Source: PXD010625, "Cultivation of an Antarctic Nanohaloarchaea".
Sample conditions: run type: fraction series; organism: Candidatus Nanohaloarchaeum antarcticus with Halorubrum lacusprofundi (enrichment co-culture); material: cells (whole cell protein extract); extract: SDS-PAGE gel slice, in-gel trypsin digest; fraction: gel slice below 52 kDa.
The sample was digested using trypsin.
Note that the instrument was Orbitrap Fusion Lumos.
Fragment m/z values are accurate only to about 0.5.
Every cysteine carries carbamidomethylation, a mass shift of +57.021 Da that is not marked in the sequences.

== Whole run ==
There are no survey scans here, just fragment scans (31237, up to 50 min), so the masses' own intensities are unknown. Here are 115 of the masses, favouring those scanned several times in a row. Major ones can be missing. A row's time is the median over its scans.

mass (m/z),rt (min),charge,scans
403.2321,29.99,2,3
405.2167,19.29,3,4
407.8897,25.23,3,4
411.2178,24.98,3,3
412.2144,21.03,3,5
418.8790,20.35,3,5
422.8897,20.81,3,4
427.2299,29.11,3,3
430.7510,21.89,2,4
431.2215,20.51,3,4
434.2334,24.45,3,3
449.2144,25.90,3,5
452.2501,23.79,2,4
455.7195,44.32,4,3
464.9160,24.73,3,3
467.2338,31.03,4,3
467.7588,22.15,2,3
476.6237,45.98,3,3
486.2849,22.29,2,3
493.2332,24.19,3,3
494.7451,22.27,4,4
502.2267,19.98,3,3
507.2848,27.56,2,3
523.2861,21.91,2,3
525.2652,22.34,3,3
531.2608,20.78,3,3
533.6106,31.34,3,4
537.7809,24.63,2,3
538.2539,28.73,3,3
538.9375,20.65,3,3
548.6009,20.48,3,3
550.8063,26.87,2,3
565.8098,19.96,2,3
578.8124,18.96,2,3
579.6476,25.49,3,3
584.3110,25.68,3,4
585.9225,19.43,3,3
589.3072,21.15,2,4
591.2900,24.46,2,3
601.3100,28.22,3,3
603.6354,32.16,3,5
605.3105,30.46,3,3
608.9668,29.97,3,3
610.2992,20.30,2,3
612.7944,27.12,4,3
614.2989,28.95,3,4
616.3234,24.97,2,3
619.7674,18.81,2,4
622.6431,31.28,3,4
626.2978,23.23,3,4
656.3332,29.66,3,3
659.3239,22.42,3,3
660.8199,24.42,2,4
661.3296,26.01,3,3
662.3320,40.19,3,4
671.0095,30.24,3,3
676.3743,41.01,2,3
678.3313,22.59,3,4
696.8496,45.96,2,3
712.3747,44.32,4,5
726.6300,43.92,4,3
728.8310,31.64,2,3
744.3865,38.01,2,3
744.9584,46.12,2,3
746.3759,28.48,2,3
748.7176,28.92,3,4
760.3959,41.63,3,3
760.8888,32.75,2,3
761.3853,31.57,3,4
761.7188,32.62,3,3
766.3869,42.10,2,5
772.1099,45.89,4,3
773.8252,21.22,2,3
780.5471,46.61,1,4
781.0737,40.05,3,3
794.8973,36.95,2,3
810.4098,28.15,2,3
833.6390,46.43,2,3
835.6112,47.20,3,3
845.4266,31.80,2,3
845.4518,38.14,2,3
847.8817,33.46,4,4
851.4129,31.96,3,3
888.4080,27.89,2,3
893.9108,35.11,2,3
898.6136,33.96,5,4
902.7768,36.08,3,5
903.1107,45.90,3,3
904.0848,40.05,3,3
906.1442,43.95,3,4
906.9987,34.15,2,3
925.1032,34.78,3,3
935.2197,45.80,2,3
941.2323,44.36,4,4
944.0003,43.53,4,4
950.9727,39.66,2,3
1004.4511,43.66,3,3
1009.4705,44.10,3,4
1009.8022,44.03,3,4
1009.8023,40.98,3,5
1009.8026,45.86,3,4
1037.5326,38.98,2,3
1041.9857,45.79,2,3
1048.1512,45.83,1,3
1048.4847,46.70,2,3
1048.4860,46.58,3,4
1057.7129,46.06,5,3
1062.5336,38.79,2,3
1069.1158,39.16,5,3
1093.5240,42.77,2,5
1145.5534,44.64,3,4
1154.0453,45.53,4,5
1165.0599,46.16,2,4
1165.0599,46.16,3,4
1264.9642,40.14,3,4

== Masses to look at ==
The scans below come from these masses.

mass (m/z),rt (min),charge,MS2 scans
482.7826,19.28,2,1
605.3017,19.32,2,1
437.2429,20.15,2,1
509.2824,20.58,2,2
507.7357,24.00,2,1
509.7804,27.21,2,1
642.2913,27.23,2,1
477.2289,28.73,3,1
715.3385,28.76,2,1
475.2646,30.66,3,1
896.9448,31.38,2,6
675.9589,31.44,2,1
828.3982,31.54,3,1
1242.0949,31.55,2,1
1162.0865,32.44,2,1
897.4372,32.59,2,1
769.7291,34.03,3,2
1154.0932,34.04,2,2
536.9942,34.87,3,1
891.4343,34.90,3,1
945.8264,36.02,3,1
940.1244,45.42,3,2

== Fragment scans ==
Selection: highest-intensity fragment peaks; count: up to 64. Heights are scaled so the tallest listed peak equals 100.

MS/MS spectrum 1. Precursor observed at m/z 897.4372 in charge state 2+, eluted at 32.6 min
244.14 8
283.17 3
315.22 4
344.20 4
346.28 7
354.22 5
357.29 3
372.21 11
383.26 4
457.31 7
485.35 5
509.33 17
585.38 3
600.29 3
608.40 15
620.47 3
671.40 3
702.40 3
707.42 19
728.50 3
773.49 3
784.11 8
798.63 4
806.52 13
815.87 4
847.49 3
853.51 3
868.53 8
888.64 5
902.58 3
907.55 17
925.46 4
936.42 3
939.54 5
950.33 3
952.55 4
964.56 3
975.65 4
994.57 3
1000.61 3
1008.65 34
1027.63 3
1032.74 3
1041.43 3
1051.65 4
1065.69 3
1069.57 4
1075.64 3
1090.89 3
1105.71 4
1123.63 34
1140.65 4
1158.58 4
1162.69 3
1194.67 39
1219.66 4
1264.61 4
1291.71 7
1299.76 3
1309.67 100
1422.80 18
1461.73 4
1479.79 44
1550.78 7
Assigned peaks:
  244.14 b(3)
  315.22 b(4)
  344.20 a(5)
  346.28 y(4)
  354.22 b(5)-H2O
  372.21 b(5)
  457.31 a(6)
  485.35 b(6)
  509.33 y(5)
  600.29 b(7)
  608.40 y(6)
  671.40 b(8)
  707.42 y(7)
  806.52 y(8)
  888.64 parent-H2O²⁺
  907.55 y(9)
  1008.65 y(10)
  1069.57 b(12)-H2O
  1105.71 y(11)-H2O
  1123.63 y(11)
  1158.58 a(13)
  1194.67 y(12)
  1291.71 y(13)-H2O
  1309.67 y(13)
  1422.80 y(14)
  1461.73 y(15)-H2O
  1479.79 y(15)
  1550.78 y(16)
Call: N(deam)GAAGIDADTTVVVYGGGR
Assignment confidence: fairly confident
Competing matches: none found

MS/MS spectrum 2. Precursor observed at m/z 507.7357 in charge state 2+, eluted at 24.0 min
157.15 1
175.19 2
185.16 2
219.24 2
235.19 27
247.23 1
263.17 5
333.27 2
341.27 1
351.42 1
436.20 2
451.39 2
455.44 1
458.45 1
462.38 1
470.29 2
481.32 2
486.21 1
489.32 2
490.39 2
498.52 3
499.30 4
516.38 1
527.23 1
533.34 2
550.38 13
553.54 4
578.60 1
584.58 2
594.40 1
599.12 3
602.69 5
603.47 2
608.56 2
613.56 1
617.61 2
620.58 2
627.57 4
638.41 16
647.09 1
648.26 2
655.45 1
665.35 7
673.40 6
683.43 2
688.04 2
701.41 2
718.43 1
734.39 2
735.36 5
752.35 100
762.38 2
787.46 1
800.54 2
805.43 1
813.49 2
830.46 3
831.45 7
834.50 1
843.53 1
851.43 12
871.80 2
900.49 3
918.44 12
Assigned peaks:
  235.19 a(2)
  263.17 b(2)
  436.20 y(3)
  550.38 y(4)
  665.35 y(5)
  735.36 y(6)-NH3
  752.35 y(6)
  851.43 y(7)
Call: YVSDNFNR
Assignment confidence: confident
Competing matches: none found

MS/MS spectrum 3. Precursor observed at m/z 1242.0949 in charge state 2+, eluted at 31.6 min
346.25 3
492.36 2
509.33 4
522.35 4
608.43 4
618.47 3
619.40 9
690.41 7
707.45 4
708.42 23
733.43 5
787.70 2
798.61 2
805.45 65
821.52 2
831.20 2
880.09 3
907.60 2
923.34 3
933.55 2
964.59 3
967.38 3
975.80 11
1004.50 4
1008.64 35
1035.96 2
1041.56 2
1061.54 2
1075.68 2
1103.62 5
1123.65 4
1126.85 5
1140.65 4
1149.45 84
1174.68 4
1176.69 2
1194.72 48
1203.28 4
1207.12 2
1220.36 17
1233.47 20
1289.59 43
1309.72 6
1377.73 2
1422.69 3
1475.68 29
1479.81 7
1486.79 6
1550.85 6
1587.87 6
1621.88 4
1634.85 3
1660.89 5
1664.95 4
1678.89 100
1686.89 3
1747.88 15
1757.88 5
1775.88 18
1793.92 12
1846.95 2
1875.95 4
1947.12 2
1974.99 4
Against scan 1, the neutral mass is about 689.32 Da heavier. Shared peaks include that scan's y(9), y(10), y(11), y(12), y(13), y(14), y(15) and y(16). Moved by the same mass: scan 1's b(3) to 933.55 (b(9) here), b(4) to 1004.50 (b(10) here), b(5) to 1061.54 (b(11) here), b(6) to 1174.68 (b(12) here), b(7) to 1289.59 (b(13) here).
Assigned peaks:
  346.25 y(4)
  492.36 y(5)-NH3
  509.33 y(5)
  608.43 y(6)
  707.45 y(7)
  805.45 b(7)
  907.60 y(9)
  933.55 b(9)
  975.80 y(20)²⁺
  1004.50 b(10)
  1008.64 y(10)
  1061.54 b(11)
  1075.68 y(22)²⁺
  1123.65 y(11)
  1149.45 y(23)²⁺
  1174.68 b(12)
  1176.69 y(12)-H2O
  1194.72 y(12)
  1233.47 parent-H2O²⁺
  1289.59 b(13)
  1309.72 y(13)
  1422.69 y(14)
  1475.68 b(15)
  1479.81 y(15)
  1550.85 y(16)
  1621.88 y(17)
  1678.89 y(18)
  1775.88 y(19)-H2O
  1793.92 y(19)
  1875.95 b(19)
  1974.99 b(20)
Call: ADFAERN(deam)GAAGIDADTTVVVYGGGR
Assignment confidence: confident
Competing matches: none found

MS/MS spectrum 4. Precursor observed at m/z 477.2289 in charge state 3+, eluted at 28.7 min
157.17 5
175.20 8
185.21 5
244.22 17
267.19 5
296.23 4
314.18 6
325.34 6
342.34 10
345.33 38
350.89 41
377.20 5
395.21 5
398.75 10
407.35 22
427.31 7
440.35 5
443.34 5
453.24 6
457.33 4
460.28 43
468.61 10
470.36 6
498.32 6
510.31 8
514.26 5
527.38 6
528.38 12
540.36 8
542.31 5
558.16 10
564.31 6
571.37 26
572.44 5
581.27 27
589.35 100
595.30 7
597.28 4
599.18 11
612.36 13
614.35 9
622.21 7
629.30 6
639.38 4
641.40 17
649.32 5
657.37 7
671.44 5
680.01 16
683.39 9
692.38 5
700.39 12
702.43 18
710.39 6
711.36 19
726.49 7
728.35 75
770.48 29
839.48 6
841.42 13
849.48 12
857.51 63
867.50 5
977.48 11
Assigned peaks:
  157.17 y(1)-H2O
  175.20 y(1)
  345.33 y(3)
  443.34 y(4)-NH3
  453.24 b(4)
  460.28 y(4)
  558.16 y(9)²⁺
  564.31 b(5)-NH3
  581.27 b(5)
  589.35 y(5)
  680.01 y(11)²⁺
  702.43 y(6)
  728.35 b(6)
  841.42 b(7)
  849.48 y(7)
  977.48 y(8)
Call: ADEHQFIEDGLR
Assignment confidence: confident
Competing matches: none found

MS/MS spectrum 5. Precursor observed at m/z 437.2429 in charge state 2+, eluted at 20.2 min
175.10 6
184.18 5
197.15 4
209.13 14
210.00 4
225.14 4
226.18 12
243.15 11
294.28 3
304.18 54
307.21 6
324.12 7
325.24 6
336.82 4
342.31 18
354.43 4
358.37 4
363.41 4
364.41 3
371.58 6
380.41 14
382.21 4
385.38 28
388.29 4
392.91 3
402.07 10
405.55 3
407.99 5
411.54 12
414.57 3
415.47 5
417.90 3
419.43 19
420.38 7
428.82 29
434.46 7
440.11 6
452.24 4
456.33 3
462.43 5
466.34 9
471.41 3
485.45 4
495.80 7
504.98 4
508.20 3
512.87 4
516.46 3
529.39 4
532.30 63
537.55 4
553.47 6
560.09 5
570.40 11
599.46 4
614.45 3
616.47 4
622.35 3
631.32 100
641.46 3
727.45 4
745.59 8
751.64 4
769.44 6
Assigned peaks:
  175.10 y(1)
  225.14 b(2)-H2O
  226.18 b(2)-NH3
  243.15 b(2)
  304.18 y(2)
  342.31 b(3)
  380.41 y(6)²⁺
  532.30 y(4)
  570.40 b(5)
  631.32 y(5)
Call: NKVLDER
Assignment confidence: confident
Competing matches: none found

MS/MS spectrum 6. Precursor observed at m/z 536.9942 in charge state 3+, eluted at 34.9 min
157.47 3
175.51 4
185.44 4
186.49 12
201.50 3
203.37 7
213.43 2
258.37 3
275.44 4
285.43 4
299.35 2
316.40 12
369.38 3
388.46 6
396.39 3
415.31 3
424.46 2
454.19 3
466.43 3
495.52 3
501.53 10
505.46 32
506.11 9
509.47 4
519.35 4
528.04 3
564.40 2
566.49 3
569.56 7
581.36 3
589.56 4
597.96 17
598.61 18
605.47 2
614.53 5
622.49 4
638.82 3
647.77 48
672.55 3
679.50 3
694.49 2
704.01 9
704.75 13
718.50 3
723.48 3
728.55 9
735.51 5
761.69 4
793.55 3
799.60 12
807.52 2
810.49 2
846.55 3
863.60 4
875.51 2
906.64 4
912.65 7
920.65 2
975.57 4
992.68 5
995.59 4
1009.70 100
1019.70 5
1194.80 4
Assigned peaks:
  316.40 b(3)
  388.46 y(3)
  415.31 b(4)
  501.53 y(4)
  505.46 y(9)²⁺
  569.56 y(10)²⁺
  597.96 y(11)²⁺
  614.53 y(5)
  647.77 y(12)²⁺
  679.50 b(7)-H2O
  704.01 y(13)²⁺
  728.55 y(6)
  761.69 y(14)²⁺
  793.55 b(8)-NH3
  799.60 y(7)
  810.49 b(8)
  863.60 b(9)-H2O
  912.65 y(8)
  992.68 y(9)-NH3
  995.59 b(10)
  1009.70 y(9)
  1194.80 y(11)
Call: SDIVGKPLANLLIQK
Assignment confidence: confident
Competing matches: none found

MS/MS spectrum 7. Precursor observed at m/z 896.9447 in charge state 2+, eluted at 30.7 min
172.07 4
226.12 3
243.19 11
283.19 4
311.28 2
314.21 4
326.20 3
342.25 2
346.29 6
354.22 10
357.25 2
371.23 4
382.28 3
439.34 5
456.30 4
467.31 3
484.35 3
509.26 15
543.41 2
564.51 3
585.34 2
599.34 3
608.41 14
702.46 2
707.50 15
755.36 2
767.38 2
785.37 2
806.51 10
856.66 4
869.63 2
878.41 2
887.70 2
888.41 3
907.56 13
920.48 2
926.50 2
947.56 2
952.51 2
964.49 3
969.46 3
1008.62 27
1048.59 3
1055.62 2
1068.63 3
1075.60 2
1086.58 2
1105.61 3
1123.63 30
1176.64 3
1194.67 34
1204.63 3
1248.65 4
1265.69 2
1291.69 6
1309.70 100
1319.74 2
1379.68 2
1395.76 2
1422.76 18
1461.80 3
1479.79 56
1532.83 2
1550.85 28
Compared with scan 1, the neutral mass is about 0.98 Da lighter. The peaks in common include that scan's y(9), y(10), y(11), y(12), y(13), y(14), y(15) and y(16).
Assigned peaks:
  172.07 b(2)
  226.12 b(3)-NH3
  243.19 b(3)
  314.21 b(4)
  346.29 y(4)
  354.22 b(5)-NH3
  371.23 b(5)
  456.30 a(6)
  467.31 b(6)-NH3
  484.35 b(6)
  509.26 y(5)
  599.34 b(7)
  608.41 y(6)
  707.50 y(7)
  767.38 b(9)-H2O
  785.37 b(9)
  806.51 y(8)
  907.56 y(9)
  969.46 b(11)-H2O
  1008.62 y(10)
  1068.63 b(12)-H2O
  1086.58 b(12)
  1105.61 y(11)-H2O
  1123.63 y(11)
  1176.64 y(12)-H2O
  1194.67 y(12)
  1291.69 y(13)-H2O
  1309.70 y(13)
  1422.76 y(14)
  1461.80 y(15)-H2O
  1479.79 y(15)
  1532.83 y(16)-H2O
  1550.85 y(16)
Call: NGAAGIDADTTVVVYGGGR
Assignment confidence: confident
Competing matches: none found

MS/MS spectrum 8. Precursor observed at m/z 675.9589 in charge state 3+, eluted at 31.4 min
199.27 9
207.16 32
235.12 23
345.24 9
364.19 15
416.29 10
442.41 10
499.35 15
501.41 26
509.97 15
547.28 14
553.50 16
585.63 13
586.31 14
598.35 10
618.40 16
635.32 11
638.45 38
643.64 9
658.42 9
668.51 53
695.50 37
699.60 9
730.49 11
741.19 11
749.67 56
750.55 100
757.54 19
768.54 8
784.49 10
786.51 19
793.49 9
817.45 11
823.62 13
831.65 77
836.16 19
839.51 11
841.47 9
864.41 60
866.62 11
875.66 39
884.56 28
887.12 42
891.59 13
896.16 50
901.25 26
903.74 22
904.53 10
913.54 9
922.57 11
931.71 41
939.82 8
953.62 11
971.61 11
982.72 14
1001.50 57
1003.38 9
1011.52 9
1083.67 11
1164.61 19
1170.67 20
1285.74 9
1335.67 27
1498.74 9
Assigned peaks:
  207.16 a(2)
  235.12 b(2)
  345.24 y(3)
  364.19 b(3)
  416.29 y(4)
  501.41 y(9)²⁺
  547.28 y(5)
  618.40 y(6)
  668.51 y(12)²⁺
  695.50 b(11)-H2O²⁺
  749.67 y(13)²⁺ or y(7)
  831.65 y(14)²⁺
  864.41 y(8)
  887.12 y(15)-H2O²⁺
  896.16 y(15)²⁺
  922.57 y(16)-H2O²⁺
  931.71 y(16)²⁺
  1001.50 y(9)
  1164.61 y(10)
  1335.67 y(12)
  1498.74 y(13)
Call: YAEYYGNYHDMAMAGLR as its M+1 isotope
Assignment confidence: confident
Competing matches: none found

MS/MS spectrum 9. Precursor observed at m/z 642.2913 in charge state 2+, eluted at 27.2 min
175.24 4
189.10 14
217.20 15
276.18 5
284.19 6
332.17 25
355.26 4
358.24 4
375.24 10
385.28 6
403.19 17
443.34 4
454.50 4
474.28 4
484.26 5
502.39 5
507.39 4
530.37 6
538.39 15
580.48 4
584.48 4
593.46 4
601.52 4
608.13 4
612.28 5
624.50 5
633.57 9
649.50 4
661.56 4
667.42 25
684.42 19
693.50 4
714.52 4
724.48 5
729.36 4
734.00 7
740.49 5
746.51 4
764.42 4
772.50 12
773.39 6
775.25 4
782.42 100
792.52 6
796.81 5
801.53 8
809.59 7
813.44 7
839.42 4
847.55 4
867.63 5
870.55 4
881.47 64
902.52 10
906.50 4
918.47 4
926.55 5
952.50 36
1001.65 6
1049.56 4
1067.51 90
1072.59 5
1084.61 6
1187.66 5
Assigned peaks:
  175.24 y(1)
  189.10 a(2)
  217.20 b(2)
  276.18 y(2)
  332.17 b(3)
  358.24 y(3)-NH3
  375.24 y(3)
  385.28 b(4)-H2O
  403.19 b(4)
  474.28 a(5)
  484.26 b(5)-H2O
  502.39 b(5)
  538.39 y(4)
  633.57 parent-H2O²⁺
  667.42 y(5)
  764.42 y(6)-H2O
  782.42 y(6)
  881.47 y(7)
  952.50 y(8)
  1049.56 y(9)-H2O
  1067.51 y(9)
Call: SEDAVDEYVTR
Assignment confidence: confident
Competing matches: none found

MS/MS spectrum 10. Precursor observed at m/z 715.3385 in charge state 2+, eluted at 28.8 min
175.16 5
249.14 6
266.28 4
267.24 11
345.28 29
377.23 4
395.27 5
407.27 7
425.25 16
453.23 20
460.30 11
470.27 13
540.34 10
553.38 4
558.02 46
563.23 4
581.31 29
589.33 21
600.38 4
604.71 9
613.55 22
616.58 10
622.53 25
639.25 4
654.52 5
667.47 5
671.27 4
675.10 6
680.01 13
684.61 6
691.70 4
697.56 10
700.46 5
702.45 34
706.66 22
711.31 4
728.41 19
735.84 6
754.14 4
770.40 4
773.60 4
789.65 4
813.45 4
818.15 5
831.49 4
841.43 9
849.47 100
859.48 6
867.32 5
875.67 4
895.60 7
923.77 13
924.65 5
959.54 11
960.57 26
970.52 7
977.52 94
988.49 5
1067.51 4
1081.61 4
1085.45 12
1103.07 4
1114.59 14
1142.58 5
The same neutral mass as scan 4, at another charge and at about the same time. Recurring here: that scan's y(3), y(4), y(5), y(6), y(7), y(8), y(9)²⁺ and y(11)²⁺.
Assigned peaks:
  175.16 y(1)
  345.28 y(3)
  425.25 a(4) or y(7)²⁺
  453.23 b(4)
  460.30 y(4)
  553.38 a(5)
  558.02 y(9)²⁺
  563.23 b(5)-H2O
  581.31 b(5)
  589.33 y(5)
  613.55 y(10)-H2O²⁺
  622.53 y(10)²⁺
  680.01 y(11)²⁺
  702.45 y(6)
  706.66 parent-H2O²⁺
  711.31 b(6)-NH3
  728.41 b(6)
  813.45 a(7)
  831.49 y(7)-H2O
  841.43 b(7)
  849.47 y(7)
  959.54 y(8)-H2O
  960.57 y(8)-NH3
  970.52 b(8)
  977.52 y(8)
  1067.51 b(9)-H2O
  1085.45 b(9)
  1114.59 y(9)
  1142.58 b(10)
Call: ADEHQFIEDGLR
Assignment confidence: confident
Competing matches: none found

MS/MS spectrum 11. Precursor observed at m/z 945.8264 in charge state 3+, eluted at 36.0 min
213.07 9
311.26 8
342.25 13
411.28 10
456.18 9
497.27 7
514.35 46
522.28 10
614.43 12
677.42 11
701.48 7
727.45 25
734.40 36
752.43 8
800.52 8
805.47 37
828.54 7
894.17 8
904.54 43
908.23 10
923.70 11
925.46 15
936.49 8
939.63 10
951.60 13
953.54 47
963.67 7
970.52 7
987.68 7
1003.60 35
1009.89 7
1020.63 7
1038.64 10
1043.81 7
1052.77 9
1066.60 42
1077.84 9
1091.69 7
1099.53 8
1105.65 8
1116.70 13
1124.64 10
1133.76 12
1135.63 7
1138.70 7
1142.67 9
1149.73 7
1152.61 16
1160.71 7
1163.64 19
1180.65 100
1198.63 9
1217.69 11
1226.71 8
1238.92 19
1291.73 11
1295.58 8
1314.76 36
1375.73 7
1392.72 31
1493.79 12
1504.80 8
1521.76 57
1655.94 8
Assigned peaks:
  213.07 b(2)-NH3
  497.27 y(5)-NH3
  514.35 y(5)
  614.43 b(5)
  677.42 y(6)
  727.45 b(6)
  734.40 y(7)
  752.43 b(13)-H2O²⁺
  805.47 y(8)
  828.54 y(16)²⁺
  904.54 y(9)
  908.23 b(16)-H2O²⁺ or y(25)³⁺
  925.46 a(8)
  936.49 b(8)-NH3
  953.54 b(8)
  1003.60 y(10)
  1038.64 a(9)
  1066.60 b(9)
  1116.70 y(11)
  1152.61 a(10) or b(21)-H2O²⁺
  1163.64 b(10)-NH3
  1180.65 b(10)
  1217.69 y(12)
  1314.76 y(13)
  1375.73 b(12)-NH3
  1392.72 b(12)
  1493.79 a(13)
  1521.76 b(13)
  1655.94 y(16)
Call: NDLRDLPEINPDEPTIVVAGYPNVGK
Assignment confidence: confident
Competing matches: none found

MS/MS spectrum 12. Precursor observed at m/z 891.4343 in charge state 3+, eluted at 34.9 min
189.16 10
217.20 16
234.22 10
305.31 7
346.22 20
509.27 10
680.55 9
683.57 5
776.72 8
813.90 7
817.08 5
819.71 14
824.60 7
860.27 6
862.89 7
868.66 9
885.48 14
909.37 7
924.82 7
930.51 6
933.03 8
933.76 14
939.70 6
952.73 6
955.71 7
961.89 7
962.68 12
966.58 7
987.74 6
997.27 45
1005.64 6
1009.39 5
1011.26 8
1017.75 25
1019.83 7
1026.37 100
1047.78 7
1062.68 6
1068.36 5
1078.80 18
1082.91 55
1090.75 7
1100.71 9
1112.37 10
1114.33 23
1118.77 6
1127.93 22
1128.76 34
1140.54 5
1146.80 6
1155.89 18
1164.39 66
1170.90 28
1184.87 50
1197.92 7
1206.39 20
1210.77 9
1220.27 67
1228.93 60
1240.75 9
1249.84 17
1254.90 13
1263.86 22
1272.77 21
Assigned peaks:
  189.16 a(2)
  217.20 b(2) or y(2)-NH3
  234.22 y(2)
  305.31 y(3)
  346.22 b(3)
  509.27 b(4)
  680.55 y(6)
  683.57 y(11)²⁺
  776.72 y(19)³⁺
  819.71 y(20)³⁺
  885.48 parent-H2O³⁺
  930.51 b(15)-H2O²⁺
  933.03 y(15)²⁺
  939.70 b(15)²⁺
  997.27 b(16)²⁺ or y(16)²⁺
  1026.37 y(17)²⁺
  1062.68 y(9)-H2O
  1078.80 b(17)²⁺
  1082.91 y(18)²⁺
  1127.93 b(18)²⁺
  1164.39 y(19)²⁺
  1184.87 b(19)²⁺
  1220.27 b(20)²⁺
  1228.93 y(20)²⁺
  1263.86 b(21)²⁺
Call: SEEYIGEWLAEREREDYVIASK
Assignment confidence: confident
Competing matches: none found

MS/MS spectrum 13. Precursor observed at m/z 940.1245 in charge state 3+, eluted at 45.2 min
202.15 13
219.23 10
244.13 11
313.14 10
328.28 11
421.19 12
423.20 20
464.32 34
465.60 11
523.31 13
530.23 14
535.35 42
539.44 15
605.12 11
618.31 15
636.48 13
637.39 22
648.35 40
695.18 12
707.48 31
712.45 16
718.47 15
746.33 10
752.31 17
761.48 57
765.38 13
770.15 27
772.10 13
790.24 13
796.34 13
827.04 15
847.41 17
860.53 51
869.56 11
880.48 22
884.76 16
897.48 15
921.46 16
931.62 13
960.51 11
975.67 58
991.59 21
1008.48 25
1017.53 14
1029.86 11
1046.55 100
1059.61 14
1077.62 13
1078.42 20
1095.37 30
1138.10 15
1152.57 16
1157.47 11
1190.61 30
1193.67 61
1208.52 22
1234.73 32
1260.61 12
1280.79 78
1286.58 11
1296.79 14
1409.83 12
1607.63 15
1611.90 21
Assigned peaks:
  219.23 b(2)
  423.20 b(4)
  464.32 y(4)
  535.35 y(5)
  637.39 b(6)
  648.35 y(6)
  761.48 y(7)
  765.38 b(7)
  770.15 b(14)²⁺
  860.53 y(8)
  880.48 b(8)
  975.67 y(9)
  1008.48 b(9)
  1046.55 y(10)
  1078.42 b(10)-NH3
  1095.37 b(10)
  1190.61 b(11)-H2O
  1193.67 y(11)
  1208.52 b(11)
  1280.79 y(12)
  1409.83 y(13)
Call: FAFGVDQDQSISNESFADVILASMVK
Assignment confidence: confident
Competing matches: none found

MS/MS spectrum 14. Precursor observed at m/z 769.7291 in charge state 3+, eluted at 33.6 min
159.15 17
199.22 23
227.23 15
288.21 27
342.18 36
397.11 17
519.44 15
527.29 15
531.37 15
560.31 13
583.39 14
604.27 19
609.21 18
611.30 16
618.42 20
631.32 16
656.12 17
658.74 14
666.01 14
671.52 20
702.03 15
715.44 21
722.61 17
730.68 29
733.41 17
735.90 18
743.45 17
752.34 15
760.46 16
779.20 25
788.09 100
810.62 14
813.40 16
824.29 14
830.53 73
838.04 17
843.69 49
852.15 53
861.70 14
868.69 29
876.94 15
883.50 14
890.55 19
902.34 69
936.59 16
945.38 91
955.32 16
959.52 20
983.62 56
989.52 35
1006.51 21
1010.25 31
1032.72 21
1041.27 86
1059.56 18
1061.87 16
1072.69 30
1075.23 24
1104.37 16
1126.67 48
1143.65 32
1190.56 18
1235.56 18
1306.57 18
Assigned peaks:
  199.22 a(2)
  227.23 b(2)
  342.18 b(3)
  531.37 y(5)
  604.27 b(5)
  656.12 y(17)³⁺
  715.44 b(6)-H2O
  733.41 b(6)
  788.09 y(14)²⁺
  830.53 b(7)
  852.15 y(15)²⁺
  890.55 y(8)
  902.34 y(16)²⁺
  945.38 b(8)
  983.62 y(17)²⁺
  989.52 y(9)
  1041.27 y(18)²⁺
  1126.67 y(10)
Call: ILDYVEPDHVHVMLDGEVVK
Assignment confidence: confident
Competing matches: none found

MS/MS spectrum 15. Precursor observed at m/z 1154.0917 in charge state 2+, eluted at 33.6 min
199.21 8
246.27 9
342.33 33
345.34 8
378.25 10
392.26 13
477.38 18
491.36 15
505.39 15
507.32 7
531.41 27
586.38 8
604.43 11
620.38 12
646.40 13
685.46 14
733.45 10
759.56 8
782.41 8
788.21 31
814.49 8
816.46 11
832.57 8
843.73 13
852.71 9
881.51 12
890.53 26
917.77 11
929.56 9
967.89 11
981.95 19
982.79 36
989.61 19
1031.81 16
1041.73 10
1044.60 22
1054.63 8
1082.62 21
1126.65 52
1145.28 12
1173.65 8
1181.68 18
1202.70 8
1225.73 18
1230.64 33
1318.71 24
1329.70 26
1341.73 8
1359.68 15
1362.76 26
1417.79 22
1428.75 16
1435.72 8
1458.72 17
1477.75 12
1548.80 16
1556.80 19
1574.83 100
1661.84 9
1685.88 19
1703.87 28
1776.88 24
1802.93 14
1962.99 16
Same neutral mass as scan 14, at another charge and at about the same time. Recurring here: scan 14's b(3), b(5), b(6), y(5), y(8), y(9), y(10) and y(14)²⁺.
Assigned peaks:
  199.21 a(2)
  246.27 y(2)
  342.33 b(3)
  345.34 y(3)
  477.38 a(4)
  505.39 b(4)
  531.41 y(5)
  586.38 b(5)-H2O
  604.43 b(5)
  646.40 y(6)
  733.45 b(6)
  759.56 y(7)
  788.21 y(14)²⁺
  852.71 y(15)²⁺
  890.53 y(8)
  989.61 y(9)
  1031.81 b(18)²⁺
  1054.63 a(9)
  1082.62 b(9)
  1126.65 y(10)
  1145.28 parent-H2O²⁺
  1181.68 b(10)
  1225.73 y(11)
  1318.71 b(11)
  1362.76 y(12)
  1417.79 b(12)
  1477.75 y(13)
  1548.80 b(13)
  1556.80 y(14)-H2O
  1574.83 y(14)
  1661.84 b(14)
  1685.88 y(15)-H2O
  1703.87 y(15)
  1776.88 b(15)
  1802.93 y(16)
  1962.99 b(17)
Call: ILDYVEPDHVHVMLDGEVVK
Assignment confidence: confident
Competing matches: none found

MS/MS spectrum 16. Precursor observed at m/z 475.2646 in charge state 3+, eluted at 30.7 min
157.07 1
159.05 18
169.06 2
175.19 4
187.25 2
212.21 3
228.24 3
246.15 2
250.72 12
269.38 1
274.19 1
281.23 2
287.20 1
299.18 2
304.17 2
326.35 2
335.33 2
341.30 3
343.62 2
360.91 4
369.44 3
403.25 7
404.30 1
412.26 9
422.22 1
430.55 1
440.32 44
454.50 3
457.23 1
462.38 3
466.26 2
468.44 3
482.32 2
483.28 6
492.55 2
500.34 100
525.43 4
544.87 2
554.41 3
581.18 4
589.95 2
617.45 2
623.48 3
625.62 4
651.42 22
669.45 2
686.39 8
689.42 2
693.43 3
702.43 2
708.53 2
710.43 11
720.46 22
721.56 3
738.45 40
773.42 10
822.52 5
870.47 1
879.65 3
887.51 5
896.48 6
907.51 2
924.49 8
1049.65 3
Assigned peaks:
  159.05 imm. W
  175.19 y(1)
  250.72 y(4)²⁺
  304.17 y(2)
  326.35 b(6)²⁺
  341.30 b(3)
  403.25 y(3)
  404.30 y(3) M+1
  412.26 a(4)
  440.32 b(4)
  483.28 y(4)-NH3
  500.34 y(4)
  651.42 b(6)
  669.45 y(5)-NH3
  686.39 y(5)
  710.43 a(7)
  720.46 b(7)-H2O
  721.56 b(7)-H2O M+1
  738.45 b(7)
  773.42 y(6)
  887.51 y(7)
  907.51 b(8)-NH3
  924.49 b(8)
Call: RLAVPNSWPVER
Assignment confidence: confident
Competing matches: none found

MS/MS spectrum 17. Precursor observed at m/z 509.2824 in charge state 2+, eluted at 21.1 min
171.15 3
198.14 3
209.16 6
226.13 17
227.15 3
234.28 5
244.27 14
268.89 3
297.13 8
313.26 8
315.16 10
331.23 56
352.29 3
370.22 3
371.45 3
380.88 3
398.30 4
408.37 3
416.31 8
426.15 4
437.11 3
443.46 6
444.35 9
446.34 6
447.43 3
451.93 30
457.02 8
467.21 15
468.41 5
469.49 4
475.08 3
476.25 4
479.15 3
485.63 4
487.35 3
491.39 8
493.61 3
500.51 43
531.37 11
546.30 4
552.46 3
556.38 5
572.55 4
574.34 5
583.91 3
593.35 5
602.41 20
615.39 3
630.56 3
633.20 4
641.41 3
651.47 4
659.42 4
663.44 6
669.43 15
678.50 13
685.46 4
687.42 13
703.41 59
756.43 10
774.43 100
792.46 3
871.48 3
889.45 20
Assigned peaks:
  226.13 b(2)-H2O
  234.28 y(2)
  244.27 b(2)
  297.13 b(3)-H2O
  313.26 y(3)-H2O
  315.16 b(3)
  331.23 y(3)
  352.29 y(7)²⁺
  398.30 b(4)-H2O
  416.31 b(4)
  444.35 y(4)
  451.93 y(9)²⁺
  487.35 b(5)
  500.51 parent-H2O²⁺
  531.37 y(5)
  546.30 a(6)
  556.38 b(6)-H2O
  574.34 b(6)
  602.41 y(6)
  659.42 a(7)
  669.43 b(7)-H2O
  685.46 y(7)-H2O
  687.42 b(7)
  703.41 y(7)
  756.43 y(8)-H2O or a(8)
  774.43 y(8)
  871.48 b(9)
Call: DKATASIPSK
Assignment confidence: confident
Competing matches: none found

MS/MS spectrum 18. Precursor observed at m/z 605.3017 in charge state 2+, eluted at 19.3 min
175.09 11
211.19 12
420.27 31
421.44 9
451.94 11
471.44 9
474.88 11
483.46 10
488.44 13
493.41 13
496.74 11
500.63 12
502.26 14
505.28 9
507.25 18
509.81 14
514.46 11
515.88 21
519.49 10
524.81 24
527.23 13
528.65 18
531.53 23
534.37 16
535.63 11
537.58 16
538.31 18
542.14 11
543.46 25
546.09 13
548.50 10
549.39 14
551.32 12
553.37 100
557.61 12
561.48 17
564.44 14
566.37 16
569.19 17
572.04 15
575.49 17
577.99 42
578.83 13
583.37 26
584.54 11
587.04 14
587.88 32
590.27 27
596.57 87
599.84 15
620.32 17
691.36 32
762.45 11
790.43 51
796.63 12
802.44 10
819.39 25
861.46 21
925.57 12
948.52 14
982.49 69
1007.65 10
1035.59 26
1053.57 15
Assigned peaks:
  175.09 y(1)
  211.19 b(2)-NH3
  420.27 y(4)
  421.44 y(4) M+1
  502.26 b(4)-NH3
  549.39 y(5)
  590.27 b(5)
  596.57 parent-H2O²⁺
  620.32 y(6)
  691.36 y(7)
  762.45 a(7)
  790.43 b(7)
  802.44 y(8)-NH3
  819.39 y(8)
  861.46 b(8)
  948.52 b(9)
  982.49 y(9)
  1035.59 b(10)
Call: ARYQAAEASSR
Assignment confidence: confident
Competing matches: none found

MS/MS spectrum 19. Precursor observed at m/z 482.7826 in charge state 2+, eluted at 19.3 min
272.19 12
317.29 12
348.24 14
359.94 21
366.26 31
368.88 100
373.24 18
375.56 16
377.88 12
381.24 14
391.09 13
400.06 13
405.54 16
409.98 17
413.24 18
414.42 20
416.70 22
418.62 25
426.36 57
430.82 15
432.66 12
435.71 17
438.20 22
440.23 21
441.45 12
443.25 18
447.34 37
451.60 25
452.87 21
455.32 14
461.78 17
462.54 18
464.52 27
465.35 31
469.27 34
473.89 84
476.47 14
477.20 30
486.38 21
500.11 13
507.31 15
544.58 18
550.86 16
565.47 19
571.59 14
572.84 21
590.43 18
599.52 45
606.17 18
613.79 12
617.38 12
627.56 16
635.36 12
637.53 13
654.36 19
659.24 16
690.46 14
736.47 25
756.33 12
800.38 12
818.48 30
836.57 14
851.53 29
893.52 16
Assigned peaks: no ion series assigned
Call: unassigned

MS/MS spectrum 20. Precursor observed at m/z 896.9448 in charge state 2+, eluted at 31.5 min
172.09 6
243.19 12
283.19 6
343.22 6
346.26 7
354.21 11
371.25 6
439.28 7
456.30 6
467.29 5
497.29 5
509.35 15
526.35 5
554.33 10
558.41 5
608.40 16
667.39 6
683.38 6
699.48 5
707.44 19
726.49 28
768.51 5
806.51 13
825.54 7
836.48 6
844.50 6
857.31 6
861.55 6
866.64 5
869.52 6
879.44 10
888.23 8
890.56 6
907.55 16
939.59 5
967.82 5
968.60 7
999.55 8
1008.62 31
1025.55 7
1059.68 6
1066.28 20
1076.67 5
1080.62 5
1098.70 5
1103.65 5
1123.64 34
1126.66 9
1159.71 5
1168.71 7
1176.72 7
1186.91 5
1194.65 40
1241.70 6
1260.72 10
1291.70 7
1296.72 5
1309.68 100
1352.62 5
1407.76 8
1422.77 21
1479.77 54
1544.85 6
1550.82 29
The same precursor as scan 7. Shared peaks include that scan's y(9), y(10), y(11), y(12), y(13), y(14), y(15) and y(16).
Assigned peaks:
  172.09 b(2)
  243.19 b(3)
  343.22 a(5)
  346.26 y(4)
  354.21 b(5)-NH3
  371.25 b(5)
  456.30 a(6)
  467.29 b(6)-NH3
  509.35 y(5)
  608.40 y(6)
  707.44 y(7)
  768.51 b(9)-NH3
  806.51 y(8)
  869.52 b(10)-NH3
  890.56 y(9)-NH3
  907.55 y(9)
  1008.62 y(10)
  1123.64 y(11)
  1168.71 b(13)-NH3
  1176.72 y(12)-H2O
  1194.65 y(12)
  1291.70 y(13)-H2O
  1309.68 y(13)
  1422.77 y(14)
  1479.77 y(15)
  1544.85 b(17)-NH3
  1550.82 y(16)
Call: NGAAGIDADTTVVVYGGGR
Assignment confidence: confident
Competing matches: none found

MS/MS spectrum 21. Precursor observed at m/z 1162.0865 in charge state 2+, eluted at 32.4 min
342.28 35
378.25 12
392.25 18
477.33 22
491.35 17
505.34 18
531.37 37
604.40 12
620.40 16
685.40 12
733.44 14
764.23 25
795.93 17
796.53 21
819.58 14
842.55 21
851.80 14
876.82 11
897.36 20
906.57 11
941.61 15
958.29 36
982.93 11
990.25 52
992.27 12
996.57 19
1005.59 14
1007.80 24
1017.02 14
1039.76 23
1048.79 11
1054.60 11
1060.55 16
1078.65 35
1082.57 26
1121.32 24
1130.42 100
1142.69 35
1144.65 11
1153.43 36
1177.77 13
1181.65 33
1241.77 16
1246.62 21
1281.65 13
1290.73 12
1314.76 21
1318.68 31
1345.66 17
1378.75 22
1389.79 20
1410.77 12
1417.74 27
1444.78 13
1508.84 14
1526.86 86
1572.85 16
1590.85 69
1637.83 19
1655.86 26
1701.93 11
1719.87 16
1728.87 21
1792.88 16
Relative to scan 15, this peptide measures about 15.99 Da heavier. The peaks in common include that scan's b(4), b(5), b(6), b(9), b(10), b(11), b(12) and y(5). Shifted by that mass: that scan's b(15) to 1792.88, y(8) to 906.57, y(9) to 1005.59, y(10) to 1142.69, y(11) to 1241.77.
Assigned peaks:
  342.28 b(3)
  477.33 a(4)
  505.34 b(4)
  531.37 y(5)
  604.40 b(5)
  733.44 b(6)
  795.93 y(14)²⁺
  906.57 y(8)
  990.25 b(17)²⁺
  1005.59 y(9)
  1054.60 a(9)
  1082.57 b(9)
  1142.69 y(10)
  1153.43 parent-H2O²⁺
  1181.65 b(10)
  1241.77 y(11)
  1290.73 a(11)
  1318.68 b(11)
  1378.75 y(12)
  1389.79 a(12)
  1417.74 b(12)
  1572.85 y(14)-H2O
  1590.85 y(14)
  1701.93 y(15)-H2O
  1719.87 y(15)
  1792.88 b(15)
Call: ILDYVEPDHVHVM(ox)LDGEVVK
Assignment confidence: confident
Competing matches: none found

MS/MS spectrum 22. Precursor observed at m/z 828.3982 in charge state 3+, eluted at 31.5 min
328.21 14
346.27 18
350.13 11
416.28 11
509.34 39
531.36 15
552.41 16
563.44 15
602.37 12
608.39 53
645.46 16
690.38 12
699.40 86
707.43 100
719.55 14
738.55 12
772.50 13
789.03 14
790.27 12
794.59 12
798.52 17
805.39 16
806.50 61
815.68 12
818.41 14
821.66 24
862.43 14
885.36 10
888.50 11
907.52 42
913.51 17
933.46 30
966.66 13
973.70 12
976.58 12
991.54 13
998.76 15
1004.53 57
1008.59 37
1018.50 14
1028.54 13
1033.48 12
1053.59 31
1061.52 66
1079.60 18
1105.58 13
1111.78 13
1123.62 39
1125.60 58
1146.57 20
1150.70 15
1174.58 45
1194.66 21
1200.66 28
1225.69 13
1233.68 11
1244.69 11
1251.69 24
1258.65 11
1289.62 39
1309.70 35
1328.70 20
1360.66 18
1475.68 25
Same neutral mass as scan 3, at another charge and at about the same time. The peaks in common include scan 3's y(5), y(6), y(7), y(9), y(10), y(11), y(12) and y(13).
Assigned peaks:
  328.21 y(4)-H2O
  346.27 y(4)
  509.34 y(5)
  531.36 b(11)²⁺
  608.39 y(6)
  645.46 b(13)²⁺
  690.38 b(6)
  707.43 y(7)
  738.55 b(15)²⁺
  789.03 b(16)²⁺
  805.39 b(7)
  806.50 y(8)
  862.43 b(8)
  907.52 y(9)
  933.46 b(9)
  966.66 y(20)-H2O²⁺
  991.54 y(10)-NH3
  1004.53 b(10)
  1008.59 y(10)
  1033.48 a(11)
  1061.52 b(11)
  1105.58 y(11)-H2O
  1123.62 y(11)
  1174.58 b(12)
  1194.66 y(12)
  1289.62 b(13)
  1309.70 y(13)
  1360.66 b(14)
  1475.68 b(15)
Call: ADFAERN(deam)GAAGIDADTTVVVYGGGR
Assignment confidence: leaning
Competing matches: ADFAER(cit)NGAAGIDADTTVVVYGGGR [doubtful]

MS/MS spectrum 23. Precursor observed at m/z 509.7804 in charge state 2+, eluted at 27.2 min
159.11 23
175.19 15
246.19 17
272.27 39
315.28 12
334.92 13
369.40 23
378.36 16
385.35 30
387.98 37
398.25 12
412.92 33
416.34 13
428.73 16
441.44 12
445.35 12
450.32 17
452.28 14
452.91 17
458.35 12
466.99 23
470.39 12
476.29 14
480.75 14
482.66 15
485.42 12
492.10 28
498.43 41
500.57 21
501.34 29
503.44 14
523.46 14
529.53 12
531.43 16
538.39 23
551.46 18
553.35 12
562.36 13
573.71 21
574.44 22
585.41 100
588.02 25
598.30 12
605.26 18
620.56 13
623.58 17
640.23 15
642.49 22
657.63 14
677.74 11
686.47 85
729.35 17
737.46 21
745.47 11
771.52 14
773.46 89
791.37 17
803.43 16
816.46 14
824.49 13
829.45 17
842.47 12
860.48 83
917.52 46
Assigned peaks:
  159.11 b(2)
  175.19 y(1)
  246.19 b(3)
  272.27 y(2)
  385.35 y(3)
  498.43 y(4)
  585.41 y(5)
  686.47 y(6)
  729.35 b(8)-H2O
  773.46 y(7)
  842.47 y(8)-H2O
  860.48 y(8)
  917.52 y(9)
Call: TGSSTSLIPR
Assignment confidence: confident
Competing matches: none found

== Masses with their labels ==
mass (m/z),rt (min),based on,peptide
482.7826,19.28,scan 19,unknown
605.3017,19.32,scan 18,ARYQAAEASSR
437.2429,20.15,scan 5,NKVLDER
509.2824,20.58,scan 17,DKATASIPSK
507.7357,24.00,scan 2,YVSDNFNR
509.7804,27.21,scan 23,TGSSTSLIPR
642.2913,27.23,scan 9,SEDAVDEYVTR
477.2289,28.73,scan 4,ADEHQFIEDGLR
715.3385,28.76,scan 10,ADEHQFIEDGLR
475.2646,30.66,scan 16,RLAVPNSWPVER
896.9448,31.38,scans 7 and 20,NGAAGIDADTTVVVYGGGR
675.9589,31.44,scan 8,YAEYYGNYHDMAMAGLR as its M+1 isotope
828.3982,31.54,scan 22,ADFAERN(deam)GAAGIDADTTVVVYGGGR (site uncertain)
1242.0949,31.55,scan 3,ADFAERN(deam)GAAGIDADTTVVVYGGGR
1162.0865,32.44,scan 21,ILDYVEPDHVHVM(ox)LDGEVVK
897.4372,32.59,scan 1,N(deam)GAAGIDADTTVVVYGGGR
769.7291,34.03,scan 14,ILDYVEPDHVHVMLDGEVVK
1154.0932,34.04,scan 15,ILDYVEPDHVHVMLDGEVVK
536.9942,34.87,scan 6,SDIVGKPLANLLIQK
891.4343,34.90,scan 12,SEEYIGEWLAEREREDYVIASK
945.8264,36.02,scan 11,NDLRDLPEINPDEPTIVVAGYPNVGK
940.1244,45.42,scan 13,FAFGVDQDQSISNESFADVILASMVK